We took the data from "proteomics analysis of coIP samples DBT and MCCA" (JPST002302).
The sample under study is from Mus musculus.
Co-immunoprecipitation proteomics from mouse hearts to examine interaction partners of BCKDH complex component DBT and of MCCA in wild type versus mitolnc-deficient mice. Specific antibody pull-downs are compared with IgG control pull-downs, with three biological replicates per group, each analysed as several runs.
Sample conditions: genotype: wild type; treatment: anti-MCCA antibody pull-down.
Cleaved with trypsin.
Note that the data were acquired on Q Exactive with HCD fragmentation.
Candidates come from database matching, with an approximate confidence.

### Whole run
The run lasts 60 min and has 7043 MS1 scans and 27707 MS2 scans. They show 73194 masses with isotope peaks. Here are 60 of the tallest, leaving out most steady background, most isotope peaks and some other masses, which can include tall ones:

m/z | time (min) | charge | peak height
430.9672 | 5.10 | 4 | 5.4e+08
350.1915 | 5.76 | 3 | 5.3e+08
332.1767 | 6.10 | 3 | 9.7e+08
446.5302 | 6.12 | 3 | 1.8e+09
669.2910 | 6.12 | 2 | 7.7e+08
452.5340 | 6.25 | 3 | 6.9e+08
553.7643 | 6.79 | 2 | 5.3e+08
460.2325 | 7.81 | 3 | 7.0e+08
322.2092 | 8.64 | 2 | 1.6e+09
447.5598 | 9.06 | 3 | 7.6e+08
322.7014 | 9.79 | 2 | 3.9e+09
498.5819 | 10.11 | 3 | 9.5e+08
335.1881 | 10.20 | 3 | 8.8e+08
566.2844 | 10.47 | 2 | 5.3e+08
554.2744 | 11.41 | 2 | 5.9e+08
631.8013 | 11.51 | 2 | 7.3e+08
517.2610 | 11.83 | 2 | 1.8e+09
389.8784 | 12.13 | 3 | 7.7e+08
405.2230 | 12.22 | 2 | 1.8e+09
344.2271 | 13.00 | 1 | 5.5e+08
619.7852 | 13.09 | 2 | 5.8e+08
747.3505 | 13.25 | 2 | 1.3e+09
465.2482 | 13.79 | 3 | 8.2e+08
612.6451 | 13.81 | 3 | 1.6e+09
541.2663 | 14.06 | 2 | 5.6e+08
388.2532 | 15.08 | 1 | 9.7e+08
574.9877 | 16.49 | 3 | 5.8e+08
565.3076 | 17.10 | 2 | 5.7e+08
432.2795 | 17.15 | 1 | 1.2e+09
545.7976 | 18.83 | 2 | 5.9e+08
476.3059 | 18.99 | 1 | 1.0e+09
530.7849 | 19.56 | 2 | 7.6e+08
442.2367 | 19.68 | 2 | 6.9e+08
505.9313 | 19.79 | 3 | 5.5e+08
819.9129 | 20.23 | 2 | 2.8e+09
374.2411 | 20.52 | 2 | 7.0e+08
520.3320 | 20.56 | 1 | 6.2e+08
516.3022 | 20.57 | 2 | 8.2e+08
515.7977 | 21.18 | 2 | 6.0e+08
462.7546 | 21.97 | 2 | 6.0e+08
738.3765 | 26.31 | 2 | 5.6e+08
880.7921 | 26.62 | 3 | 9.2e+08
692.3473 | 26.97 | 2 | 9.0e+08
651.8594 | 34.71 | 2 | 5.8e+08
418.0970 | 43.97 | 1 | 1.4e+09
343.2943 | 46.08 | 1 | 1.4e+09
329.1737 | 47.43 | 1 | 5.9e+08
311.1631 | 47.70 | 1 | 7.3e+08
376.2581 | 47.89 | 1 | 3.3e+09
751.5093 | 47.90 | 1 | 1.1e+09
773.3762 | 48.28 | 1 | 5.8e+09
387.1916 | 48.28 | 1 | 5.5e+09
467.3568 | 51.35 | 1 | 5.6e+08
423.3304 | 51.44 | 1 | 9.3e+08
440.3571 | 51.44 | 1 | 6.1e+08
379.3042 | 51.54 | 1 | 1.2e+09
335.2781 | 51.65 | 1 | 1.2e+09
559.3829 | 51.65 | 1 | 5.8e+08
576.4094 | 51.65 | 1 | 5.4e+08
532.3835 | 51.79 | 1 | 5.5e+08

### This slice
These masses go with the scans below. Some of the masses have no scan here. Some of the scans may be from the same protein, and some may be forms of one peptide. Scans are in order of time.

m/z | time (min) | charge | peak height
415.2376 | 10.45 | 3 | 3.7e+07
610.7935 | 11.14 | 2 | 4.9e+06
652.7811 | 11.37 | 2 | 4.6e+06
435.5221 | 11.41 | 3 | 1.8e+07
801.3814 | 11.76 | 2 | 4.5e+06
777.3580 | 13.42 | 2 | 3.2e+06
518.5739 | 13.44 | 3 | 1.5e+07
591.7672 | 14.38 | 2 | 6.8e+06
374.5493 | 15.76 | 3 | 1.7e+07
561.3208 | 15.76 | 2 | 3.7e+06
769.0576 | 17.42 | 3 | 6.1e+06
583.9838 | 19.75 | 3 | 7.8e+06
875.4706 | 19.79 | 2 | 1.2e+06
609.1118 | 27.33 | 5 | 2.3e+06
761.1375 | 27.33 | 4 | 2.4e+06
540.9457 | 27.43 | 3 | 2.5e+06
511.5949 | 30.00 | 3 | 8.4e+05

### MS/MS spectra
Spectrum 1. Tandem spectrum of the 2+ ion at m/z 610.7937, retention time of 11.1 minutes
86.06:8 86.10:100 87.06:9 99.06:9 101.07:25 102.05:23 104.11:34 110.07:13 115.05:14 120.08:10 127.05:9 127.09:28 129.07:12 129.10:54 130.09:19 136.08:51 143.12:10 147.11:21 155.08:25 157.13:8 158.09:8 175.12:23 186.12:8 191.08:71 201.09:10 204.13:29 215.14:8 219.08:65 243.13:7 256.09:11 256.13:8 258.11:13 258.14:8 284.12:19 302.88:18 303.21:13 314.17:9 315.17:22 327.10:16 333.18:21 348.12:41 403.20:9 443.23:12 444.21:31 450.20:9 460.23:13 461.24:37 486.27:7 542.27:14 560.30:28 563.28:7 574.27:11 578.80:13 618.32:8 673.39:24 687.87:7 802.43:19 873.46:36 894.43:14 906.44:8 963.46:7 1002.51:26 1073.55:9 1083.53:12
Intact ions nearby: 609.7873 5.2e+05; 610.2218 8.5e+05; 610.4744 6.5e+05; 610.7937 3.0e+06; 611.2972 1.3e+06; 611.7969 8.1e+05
Top candidate: GDKELDLC[Propionamide]EK
Conf.: 0.40
Interpreted peaks: Imm-L/I 86.10 | Imm-E 102.05 | y1-H2O 129.10 | y1-NH3 130.09 | y1 147.11 | y2-H2O 258.14 | b3-NH3 284.12 | y3 450.20 | y4 563.28

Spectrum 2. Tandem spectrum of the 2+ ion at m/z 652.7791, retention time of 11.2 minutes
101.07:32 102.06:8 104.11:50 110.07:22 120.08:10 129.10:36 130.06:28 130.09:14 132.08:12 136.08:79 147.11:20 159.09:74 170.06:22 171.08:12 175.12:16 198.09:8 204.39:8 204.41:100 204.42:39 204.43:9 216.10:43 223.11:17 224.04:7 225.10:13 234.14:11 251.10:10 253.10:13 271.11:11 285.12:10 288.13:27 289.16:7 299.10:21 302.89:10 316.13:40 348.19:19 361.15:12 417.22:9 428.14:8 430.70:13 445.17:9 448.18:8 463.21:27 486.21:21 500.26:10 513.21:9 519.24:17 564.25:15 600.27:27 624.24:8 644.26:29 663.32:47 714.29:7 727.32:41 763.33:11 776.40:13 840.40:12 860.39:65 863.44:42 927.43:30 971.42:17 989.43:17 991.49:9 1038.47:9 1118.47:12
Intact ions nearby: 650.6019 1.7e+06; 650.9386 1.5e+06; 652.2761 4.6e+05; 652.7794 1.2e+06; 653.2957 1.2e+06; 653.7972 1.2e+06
Top candidate: WEEPYHDGGSK
Conf.: 0.99
Interpreted peaks: Imm-E 102.06 | Imm-H 110.07 | y1-H2O 129.10 | y1-NH3 130.09 | Imm-Y 136.08 | y1 147.11 | Imm-W 159.09 | y5-H2O++ 223.11 | y2 234.14 | a2 288.13 | b2 316.13 | y4 348.19 | y8++ 430.70 | b3 445.17 | y5 463.21 | y9-H2O++ 486.21 | int(PYHD) 513.21 | y6 600.27 | precursor-NH3++ 644.26 | y7 763.33 | y8 860.39 | y9-H2O 971.42 | y9 989.43 | y10 1118.47
Looks chimeric with: YSQSIYM[Oxidation]QNR, charge 2, m/z 653.30; its peaks: y1 175.12 | b2 251.10 | y2 289.16 | y3 417.22 | y4 564.25 | y5 727.32 | y6 840.40 | y7 927.43

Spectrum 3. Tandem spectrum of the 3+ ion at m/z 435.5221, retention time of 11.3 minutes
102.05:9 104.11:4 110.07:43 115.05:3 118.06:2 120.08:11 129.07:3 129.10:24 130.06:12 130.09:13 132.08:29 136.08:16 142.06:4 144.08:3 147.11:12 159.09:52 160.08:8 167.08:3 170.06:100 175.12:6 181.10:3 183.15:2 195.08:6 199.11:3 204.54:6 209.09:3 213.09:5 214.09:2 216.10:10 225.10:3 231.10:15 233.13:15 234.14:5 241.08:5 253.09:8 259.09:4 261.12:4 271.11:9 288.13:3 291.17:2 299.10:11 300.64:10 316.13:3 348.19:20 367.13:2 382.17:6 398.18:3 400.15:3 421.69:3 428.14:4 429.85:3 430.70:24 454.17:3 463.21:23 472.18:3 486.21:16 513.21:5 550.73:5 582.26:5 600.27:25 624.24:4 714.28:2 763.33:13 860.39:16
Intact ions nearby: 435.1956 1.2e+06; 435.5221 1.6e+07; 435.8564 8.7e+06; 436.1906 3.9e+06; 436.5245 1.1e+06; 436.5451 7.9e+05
The same neutral mass as scan 2, in a different charge state and at about the same time. Recurring here: scan 2's y1, y2, y4, y5, y6, y7, y8 and y8++.
Top candidate: WEEPYHDGGSK
Conf.: 0.99
Interpreted peaks: Imm-E 102.05 | Imm-H 110.07 | y1-H2O 129.10 | y1-NH3 130.09 | Imm-Y 136.08 | y1 147.11 | Imm-W 159.09 | int(EE-CO) 231.10 | int(PY-CO) 233.13 | y2 234.14 | int(EE-H2O) 241.08 | int(HD) 253.09 | int(EE) 259.09 | int(PY) 261.12 | a2 288.13 | y3 291.17 | y6++ 300.64 | b2 316.13 | y4 348.19 | int(HDGG) 367.13 | y7++ 382.17 | int(PYH) 398.18 | y8-H2O++ 421.69 | precursor-NH3+++ 429.85 | y8++ 430.70 | y5 463.21 | y9-H2O++ 486.21 | int(PYHD) 513.21 | y10-H2O++ 550.73 | y6-H2O 582.26 | y6 600.27 | y7 763.33 | y8 860.39

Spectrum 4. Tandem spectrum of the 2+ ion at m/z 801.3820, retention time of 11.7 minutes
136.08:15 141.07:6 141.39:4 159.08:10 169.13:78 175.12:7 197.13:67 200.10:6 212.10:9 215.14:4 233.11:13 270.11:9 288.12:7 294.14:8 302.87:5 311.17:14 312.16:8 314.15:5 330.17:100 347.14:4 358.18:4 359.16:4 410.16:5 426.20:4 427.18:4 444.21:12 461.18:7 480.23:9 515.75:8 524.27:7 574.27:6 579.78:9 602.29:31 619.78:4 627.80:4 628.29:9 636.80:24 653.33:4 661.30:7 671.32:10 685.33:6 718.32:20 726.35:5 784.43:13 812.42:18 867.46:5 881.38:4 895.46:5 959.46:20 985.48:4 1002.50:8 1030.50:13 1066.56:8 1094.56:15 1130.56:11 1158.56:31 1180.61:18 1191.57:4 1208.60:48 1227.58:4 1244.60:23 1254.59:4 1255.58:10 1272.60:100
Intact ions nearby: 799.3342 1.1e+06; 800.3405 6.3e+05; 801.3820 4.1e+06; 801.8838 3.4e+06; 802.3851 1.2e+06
Top candidate: ASEASRPIM[Oxidation]AQNPVD
Conf.: 0.99
Interpreted peaks: b2-H2O 141.07 | b2 159.08 | int(PV-CO) 169.13 | int(PV) 197.13 | int(AQ) 200.10 | int(NP) 212.10 | y2 233.11 | b3-H2O 270.11 | b3 288.12 | int(NPV) 311.17 | y3-H2O 312.16 | int(AQN) 314.15 | y3 330.17 | int(M[Oxidation]AQ) 347.14 | int(PIM[Oxidation]) 358.18 | b4 359.16 | y4-H2O 426.20 | y4-NH3 427.18 | y4 444.21 | int(M[Oxidation]AQN) 461.18 | b9++ 480.23 | b10++ 515.75 | b11++ 579.78 | b6 602.29 | b12-H2O++ 627.80 | b12-NH3++ 628.29 | b12++ 636.80 | int(PIM[Oxidation]AQN) 671.32 | b13++ 685.33 | b14-NH3++ 726.35 | a8 784.43 | b8 812.42 | b9-CH4SO 895.46 | b9 959.46 | a10 1002.50 | b10 1030.50 | b11-CH4SO 1094.56 | a11 1130.56 | b11 1158.56 | b12-CH4SO 1208.60 | a12 1244.60 | b12-H2O 1254.59 | b12-NH3 1255.58 | b12 1272.60

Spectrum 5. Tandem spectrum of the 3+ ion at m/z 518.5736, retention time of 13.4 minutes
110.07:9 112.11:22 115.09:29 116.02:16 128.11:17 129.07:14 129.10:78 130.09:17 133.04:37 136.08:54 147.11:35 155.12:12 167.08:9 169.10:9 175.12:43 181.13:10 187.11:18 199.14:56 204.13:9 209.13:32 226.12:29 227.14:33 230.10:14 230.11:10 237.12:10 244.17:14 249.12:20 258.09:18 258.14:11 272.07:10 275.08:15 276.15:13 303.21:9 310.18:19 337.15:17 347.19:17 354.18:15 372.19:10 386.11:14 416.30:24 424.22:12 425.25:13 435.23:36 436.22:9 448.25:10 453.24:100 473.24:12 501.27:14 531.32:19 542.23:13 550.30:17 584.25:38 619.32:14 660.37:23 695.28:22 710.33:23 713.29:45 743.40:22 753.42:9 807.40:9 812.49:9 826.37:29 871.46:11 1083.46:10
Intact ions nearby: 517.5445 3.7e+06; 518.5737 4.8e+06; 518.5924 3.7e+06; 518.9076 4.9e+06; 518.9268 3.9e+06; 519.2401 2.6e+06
Top candidate: ENKVPC[Carbamidomethyl]LEC[Carbamidomethyl]NYK
Conf.: 0.99
Interpreted peaks: y1-H2O 129.10 | y1-NH3 130.09 | Imm-C(cam) 133.04 | Imm-Y 136.08 | y1 147.11 | y2 310.18 | b3-H2O 354.18 | b3 372.19 | y3 424.22 | b4-H2O 453.24 | y8++ 542.23 | b5-H2O 550.30 | y4 584.25 | y5-H2O 695.28 | b6-H2O 710.33 | y5 713.29 | y6 826.37 | y8 1083.46

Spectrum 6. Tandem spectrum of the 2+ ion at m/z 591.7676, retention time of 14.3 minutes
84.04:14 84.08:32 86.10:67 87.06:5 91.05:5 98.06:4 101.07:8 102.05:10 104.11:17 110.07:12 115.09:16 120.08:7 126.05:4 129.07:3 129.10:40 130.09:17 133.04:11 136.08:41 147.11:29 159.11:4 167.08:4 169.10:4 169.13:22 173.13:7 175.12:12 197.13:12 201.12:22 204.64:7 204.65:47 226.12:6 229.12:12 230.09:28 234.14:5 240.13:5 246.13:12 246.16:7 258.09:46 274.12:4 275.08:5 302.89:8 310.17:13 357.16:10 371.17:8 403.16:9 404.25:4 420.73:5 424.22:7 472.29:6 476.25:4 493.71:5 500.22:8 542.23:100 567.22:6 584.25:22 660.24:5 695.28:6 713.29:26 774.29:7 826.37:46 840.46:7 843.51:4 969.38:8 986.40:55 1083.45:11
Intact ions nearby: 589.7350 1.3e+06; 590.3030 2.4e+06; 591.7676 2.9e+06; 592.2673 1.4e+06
Against scan 5, the neutral mass is about 371.18 Da lighter. Shared peaks include scan 5's y1, y2, y3, y4, y5, y6, y8 and y8++.
Top candidate: VPC[Carbamidomethyl]LEC[Carbamidomethyl]NYK
Conf.: 0.99
Interpreted peaks: Imm-E-H2O 84.04 | Imm-K-NH3 84.08 | Imm-L/I 86.10 | Imm-N 87.06 | Imm-E 102.05 | y1-H2O 129.10 | y1-NH3 130.09 | Imm-C(cam) 133.04 | Imm-Y 136.08 | y1 147.11 | a2 169.13 | b2 197.13 | int(PC[Carbamidomethyl]-CO) 230.09 | int(C[Carbamidomethyl]L-CO) 246.13 | int(PC[Carbamidomethyl]) 258.09 | int(C[Carbamidomethyl]L) 274.12 | int(C[Carbamidomethyl]N) 275.08 | y2 310.17 | b3 357.16 | int(PC[Carbamidomethyl]L) 371.17 | int(C[Carbamidomethyl]LE) 403.16 | y3 424.22 | y7++ 493.71 | int(PC[Carbamidomethyl]LE) 500.22 | y8++ 542.23 | y4-NH3 567.22 | y4 584.25 | int(PC[Carbamidomethyl]LEC[Carbamidomethyl]) 660.24 | y5-H2O 695.28 | y5 713.29 | int(PC[Carbamidomethyl]LEC[Carbamidomethyl]N) 774.29 | y6 826.37 | y7-NH3 969.38 | y7 986.40 | y8 1083.45

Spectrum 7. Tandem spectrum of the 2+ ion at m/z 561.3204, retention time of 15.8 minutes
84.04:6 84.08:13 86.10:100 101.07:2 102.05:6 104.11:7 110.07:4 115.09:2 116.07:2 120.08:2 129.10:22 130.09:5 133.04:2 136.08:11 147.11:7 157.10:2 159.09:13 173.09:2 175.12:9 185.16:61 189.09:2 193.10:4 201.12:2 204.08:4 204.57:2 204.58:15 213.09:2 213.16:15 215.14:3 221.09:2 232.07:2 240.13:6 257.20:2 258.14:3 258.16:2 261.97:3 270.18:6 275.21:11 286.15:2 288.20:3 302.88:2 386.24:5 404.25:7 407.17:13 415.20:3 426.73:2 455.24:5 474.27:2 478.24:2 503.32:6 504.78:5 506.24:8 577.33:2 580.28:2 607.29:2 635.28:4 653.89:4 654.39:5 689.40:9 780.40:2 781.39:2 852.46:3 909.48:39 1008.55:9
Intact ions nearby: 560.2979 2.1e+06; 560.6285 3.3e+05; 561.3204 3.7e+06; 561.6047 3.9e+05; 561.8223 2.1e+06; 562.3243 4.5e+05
Top candidate: IVGYWVEKK
Conf.: 0.99
Interpreted peaks: Imm-E-H2O 84.04 | Imm-K-NH3 84.08 | Imm-L/I 86.10 | Imm-E 102.05 | y1-H2O 129.10 | y1-NH3 130.09 | Imm-Y 136.08 | y1 147.11 | int(VG) 157.10 | Imm-W 159.09 | a2 185.16 | int(GY-CO) 193.10 | b2 213.16 | int(GY) 221.09 | int(EK-H2O) 240.13 | y2-H2O 257.20 | int(EK) 258.14 | int(WV-CO) 258.16 | b3 270.18 | y2 275.21 | int(WV) 286.15 | y3-H2O 386.24 | y3 404.25 | int(GYW) 407.17 | int(WVE) 415.20 | y6++ 426.73 | y7++ 455.24 | y4 503.32 | y8++ 504.78 | int(VGYW) 506.24 | y5 689.40 | y6 852.46 | y7 909.48 | y8 1008.55

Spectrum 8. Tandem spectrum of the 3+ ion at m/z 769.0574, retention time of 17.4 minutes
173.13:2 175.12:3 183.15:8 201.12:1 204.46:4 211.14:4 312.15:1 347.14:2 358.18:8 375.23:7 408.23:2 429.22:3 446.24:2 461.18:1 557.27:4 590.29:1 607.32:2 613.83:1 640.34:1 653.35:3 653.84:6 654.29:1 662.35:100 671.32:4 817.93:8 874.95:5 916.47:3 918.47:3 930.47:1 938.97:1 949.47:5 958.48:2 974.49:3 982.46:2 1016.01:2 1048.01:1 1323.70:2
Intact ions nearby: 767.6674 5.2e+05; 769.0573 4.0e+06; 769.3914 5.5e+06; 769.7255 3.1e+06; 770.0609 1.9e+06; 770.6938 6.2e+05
Top candidate: PIM[Oxidation]AQNPVDPPGRPEVTDVTR
Conf.: 0.99
Interpreted peaks: int(VT-CO) 173.13 | y1 175.12 | a2 183.15 | int(VT) 201.12 | b2 211.14 | int(PVD) 312.15 | int(M[Oxidation]AQ) 347.14 | b3 358.18 | y3 375.23 | int(PPGR) 408.23 | b4 429.22 | int(M[Oxidation]AQN) 461.18 | b5 557.27 | b6-CH4SO 607.32 | y11++ 613.83 | y12-H2O++ 653.35 | y12-NH3++ 653.84 | b6-NH3 654.29 | y12++ 662.35 | b6 671.32 | y15++ 817.93 | y16++ 874.95 | y8 916.47 | b9-CH4SO 918.47 | y17-NH3++ 930.47 | y17++ 938.97 | y18++ 974.49 | b9 982.46 | y19-CH4SO++ 1016.01 | y19++ 1048.01 | y12 1323.70

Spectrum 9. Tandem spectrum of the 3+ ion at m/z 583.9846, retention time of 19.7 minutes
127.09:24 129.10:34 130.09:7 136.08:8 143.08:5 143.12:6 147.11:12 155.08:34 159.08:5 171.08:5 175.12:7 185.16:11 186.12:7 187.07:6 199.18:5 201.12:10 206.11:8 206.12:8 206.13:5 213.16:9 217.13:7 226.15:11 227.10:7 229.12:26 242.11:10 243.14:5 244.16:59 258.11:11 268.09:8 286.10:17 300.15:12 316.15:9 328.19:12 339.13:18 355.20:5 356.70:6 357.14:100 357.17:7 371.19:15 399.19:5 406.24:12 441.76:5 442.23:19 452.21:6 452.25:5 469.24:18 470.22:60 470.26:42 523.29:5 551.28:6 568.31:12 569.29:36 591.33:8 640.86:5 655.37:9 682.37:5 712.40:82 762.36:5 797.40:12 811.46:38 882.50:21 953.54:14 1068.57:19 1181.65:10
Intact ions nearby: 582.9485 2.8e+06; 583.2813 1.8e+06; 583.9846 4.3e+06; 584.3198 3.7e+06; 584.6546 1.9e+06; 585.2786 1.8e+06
Top candidate: [Delta:H(2)C(2)]-AGSDLVLDAAVGGKPEPK
Conf.: 0.85
Interpreted peaks: a2 127.09 | y1-H2O 129.10 | y1-NH3 130.09 | int(AA) 143.08 | y1 147.11 | b2 155.08 | int(DA-CO) 159.08 | int(LV-CO) 185.16 | int(GK) 186.12 | int(DA) 187.07 | int(DL-CO) 201.12 | int(LV) 213.16 | y2-H2O 226.15 | int(PE) 227.10 | int(DL) 229.12 | b3 242.11 | int(GGK) 243.14 | y2 244.16 | int(DAA) 258.11 | int(LDA) 300.15 | int(SDL) 316.15 | int(DLV) 328.19 | b4-H2O 339.13 | y3-H2O 355.20 | y7++ 356.70 | b4 357.14 | int(DAAV) 357.17 | int(LDAA) 371.19 | y8++ 406.24 | y9++ 441.76 | a5 442.23 | b5-H2O 452.21 | y4-H2O 452.25 | b5 470.22 | y4 470.26 | b6-H2O 551.28 | b6 569.29 | y12++ 591.33 | y13++ 640.86 | y6 655.37 | b7 682.37 | y7 712.40 | b8 797.40 | y8 811.46 | y9 882.50 | y10 953.54 | y11 1068.57 | y12 1181.65

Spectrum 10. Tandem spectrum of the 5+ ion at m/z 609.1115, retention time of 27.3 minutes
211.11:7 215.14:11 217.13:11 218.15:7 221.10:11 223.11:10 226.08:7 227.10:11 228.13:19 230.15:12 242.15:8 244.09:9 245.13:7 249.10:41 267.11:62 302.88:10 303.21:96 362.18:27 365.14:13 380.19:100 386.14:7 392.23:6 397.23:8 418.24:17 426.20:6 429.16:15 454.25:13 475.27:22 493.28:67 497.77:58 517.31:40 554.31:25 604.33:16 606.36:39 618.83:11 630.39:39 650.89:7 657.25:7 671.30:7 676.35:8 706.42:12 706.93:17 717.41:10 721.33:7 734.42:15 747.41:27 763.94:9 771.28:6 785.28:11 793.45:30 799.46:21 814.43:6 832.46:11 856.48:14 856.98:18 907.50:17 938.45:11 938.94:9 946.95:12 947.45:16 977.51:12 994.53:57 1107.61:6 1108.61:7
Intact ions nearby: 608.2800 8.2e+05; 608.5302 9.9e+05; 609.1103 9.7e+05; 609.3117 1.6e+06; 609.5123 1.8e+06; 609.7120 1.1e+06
Top candidate: EHIIIQWTKPESDGGNEISNYLVDKR
Conf.: 0.99
Interpreted peaks: int(NE-H2O) 226.08 | int(PE) 227.10 | int(TK) 230.15 | int(IQ) 242.15 | int(NE) 244.09 | b2-H2O 249.10 | b2 267.11 | y2 303.21 | b3-H2O 362.18 | int(SNY) 365.14 | b3 380.19 | y6++ 397.23 | y3 418.24 | int(PESD) 429.16 | y7++ 454.25 | b4-H2O 475.27 | b4 493.28 | y8++ 497.77 | y4 517.31 | y9++ 554.31 | b5 606.36 | y10++ 618.83 | y5 630.39 | a6 706.42 | b6 734.42 | y6 793.45 | y7 907.50 | y17-NH3++ 938.45 | y17++ 946.95 | y17++ isotope 947.45 | y8-NH3 977.51 | y8 994.53 | y9 1107.61 | y9 isotope 1108.61

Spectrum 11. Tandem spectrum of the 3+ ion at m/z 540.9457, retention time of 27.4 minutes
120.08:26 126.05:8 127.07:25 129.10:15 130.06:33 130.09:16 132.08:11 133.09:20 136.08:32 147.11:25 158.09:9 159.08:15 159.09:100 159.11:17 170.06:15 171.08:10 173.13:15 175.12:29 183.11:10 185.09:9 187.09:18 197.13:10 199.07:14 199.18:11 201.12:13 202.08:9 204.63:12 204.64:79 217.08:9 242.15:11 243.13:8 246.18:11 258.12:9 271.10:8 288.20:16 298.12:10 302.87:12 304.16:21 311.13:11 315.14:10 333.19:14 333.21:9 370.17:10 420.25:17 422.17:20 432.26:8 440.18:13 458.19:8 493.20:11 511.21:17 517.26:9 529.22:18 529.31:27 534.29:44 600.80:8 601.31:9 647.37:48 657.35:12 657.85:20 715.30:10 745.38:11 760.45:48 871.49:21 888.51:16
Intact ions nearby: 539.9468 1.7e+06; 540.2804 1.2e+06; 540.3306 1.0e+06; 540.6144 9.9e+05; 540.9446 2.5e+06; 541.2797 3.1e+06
Top candidate: ESGTTAWQLINSSVK
Conf.: 0.99
Interpreted peaks: y1-H2O 129.10 | y1-NH3 130.09 | y1 147.11 | Imm-W 159.09 | b2-H2O 199.07 | b2 217.08 | y2 246.18 | y3 333.21 | y4 420.25 | b5-H2O 458.19 | y5-NH3 517.26 | b6-H2O 529.22 | y5 534.29 | y6 647.37 | b7-H2O 715.30 | y7 760.45 | y8-NH3 871.49 | y8 888.51

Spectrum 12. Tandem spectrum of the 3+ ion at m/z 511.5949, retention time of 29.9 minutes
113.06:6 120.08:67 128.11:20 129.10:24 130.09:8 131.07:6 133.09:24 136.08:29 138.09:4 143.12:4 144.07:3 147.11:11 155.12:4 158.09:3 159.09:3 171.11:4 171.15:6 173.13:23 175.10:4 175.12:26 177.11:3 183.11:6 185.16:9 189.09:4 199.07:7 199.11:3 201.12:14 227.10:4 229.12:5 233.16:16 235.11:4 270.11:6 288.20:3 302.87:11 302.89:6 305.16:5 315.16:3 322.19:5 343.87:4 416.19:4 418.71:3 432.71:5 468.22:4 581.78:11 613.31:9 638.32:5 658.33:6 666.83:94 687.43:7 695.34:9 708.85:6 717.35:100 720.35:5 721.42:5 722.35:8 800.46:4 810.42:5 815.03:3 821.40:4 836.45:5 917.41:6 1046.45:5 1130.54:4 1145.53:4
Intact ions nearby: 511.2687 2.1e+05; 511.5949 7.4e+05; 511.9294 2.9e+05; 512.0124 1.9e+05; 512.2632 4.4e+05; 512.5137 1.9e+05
Top candidate: VTGLVEGLEYQFR with a sodium ion in place of a proton (+21.982 Da); the site is not settled
Conf.: 0.90
Interpreted peaks: Imm-F 120.08 | Imm-Y 136.08 | int(GL-CO) 143.12 | y1-NH3 158.09 | int(GL) 171.11 | a2 173.13 | y1 175.12 | b2-H2O 183.11 | b2 201.12 | y2-NH3 305.16 | y2 322.19 | y9++ 581.78 | y4 613.31 | y10++ 638.32 | y11++ 666.83 | y12-NH3++ 708.85 | y12++ 717.35 | y8-NH3 1046.45 | y9-NH3 1145.53

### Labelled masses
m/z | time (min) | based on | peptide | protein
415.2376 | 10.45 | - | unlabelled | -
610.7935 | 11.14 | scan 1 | GDKELDLC[Propionamide]EK (only a guess) | Ttn, if the peptide is right
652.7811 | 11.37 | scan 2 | WEEPYHDGGSK | Ttn
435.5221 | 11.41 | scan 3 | WEEPYHDGGSK | Ttn
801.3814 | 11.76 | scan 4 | ASEASRPIM[Oxidation]AQNPVD | Ttn
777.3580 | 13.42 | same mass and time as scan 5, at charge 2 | ENKVPC[Carbamidomethyl]LEC[Carbamidomethyl]NYK | Ttn
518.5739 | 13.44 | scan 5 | ENKVPC[Carbamidomethyl]LEC[Carbamidomethyl]NYK | Ttn
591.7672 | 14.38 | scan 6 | VPC[Carbamidomethyl]LEC[Carbamidomethyl]NYK | Ttn
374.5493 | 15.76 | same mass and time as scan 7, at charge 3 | IVGYWVEKK | Ttn
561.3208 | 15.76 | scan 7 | IVGYWVEKK | Ttn
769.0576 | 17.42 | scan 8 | PIM[Oxidation]AQNPVDPPGRPEVTDVTR | Ttn
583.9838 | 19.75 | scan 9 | [Delta:H(2)C(2)]-AGSDLVLDAAVGGKPEPK | Ttn
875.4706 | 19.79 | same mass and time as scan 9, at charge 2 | [Delta:H(2)C(2)]-AGSDLVLDAAVGGKPEPK | Ttn
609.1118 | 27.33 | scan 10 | EHIIIQWTKPESDGGNEISNYLVDKR | Ttn
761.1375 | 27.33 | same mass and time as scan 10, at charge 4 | EHIIIQWTKPESDGGNEISNYLVDKR | Ttn
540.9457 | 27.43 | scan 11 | ESGTTAWQLINSSVK | Ttn
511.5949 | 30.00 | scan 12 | VTGLVEGLEYQFR and a sodium ion in place of a proton (+21.982 Da), position not fixed by the fragments | Ttn

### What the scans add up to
- Scans 2, 3, 4, 5, 6, 7, 8, 9, 10, 11 and 12: 10 peptides of Titin (Ttn, A2ASS6). These scans cover residues 30571-30585, 30650-30669, 30679-30703, 30715-30741, 30850-30867 and 31043-31068 of its 35213 residues. Scan 1 may belong here too.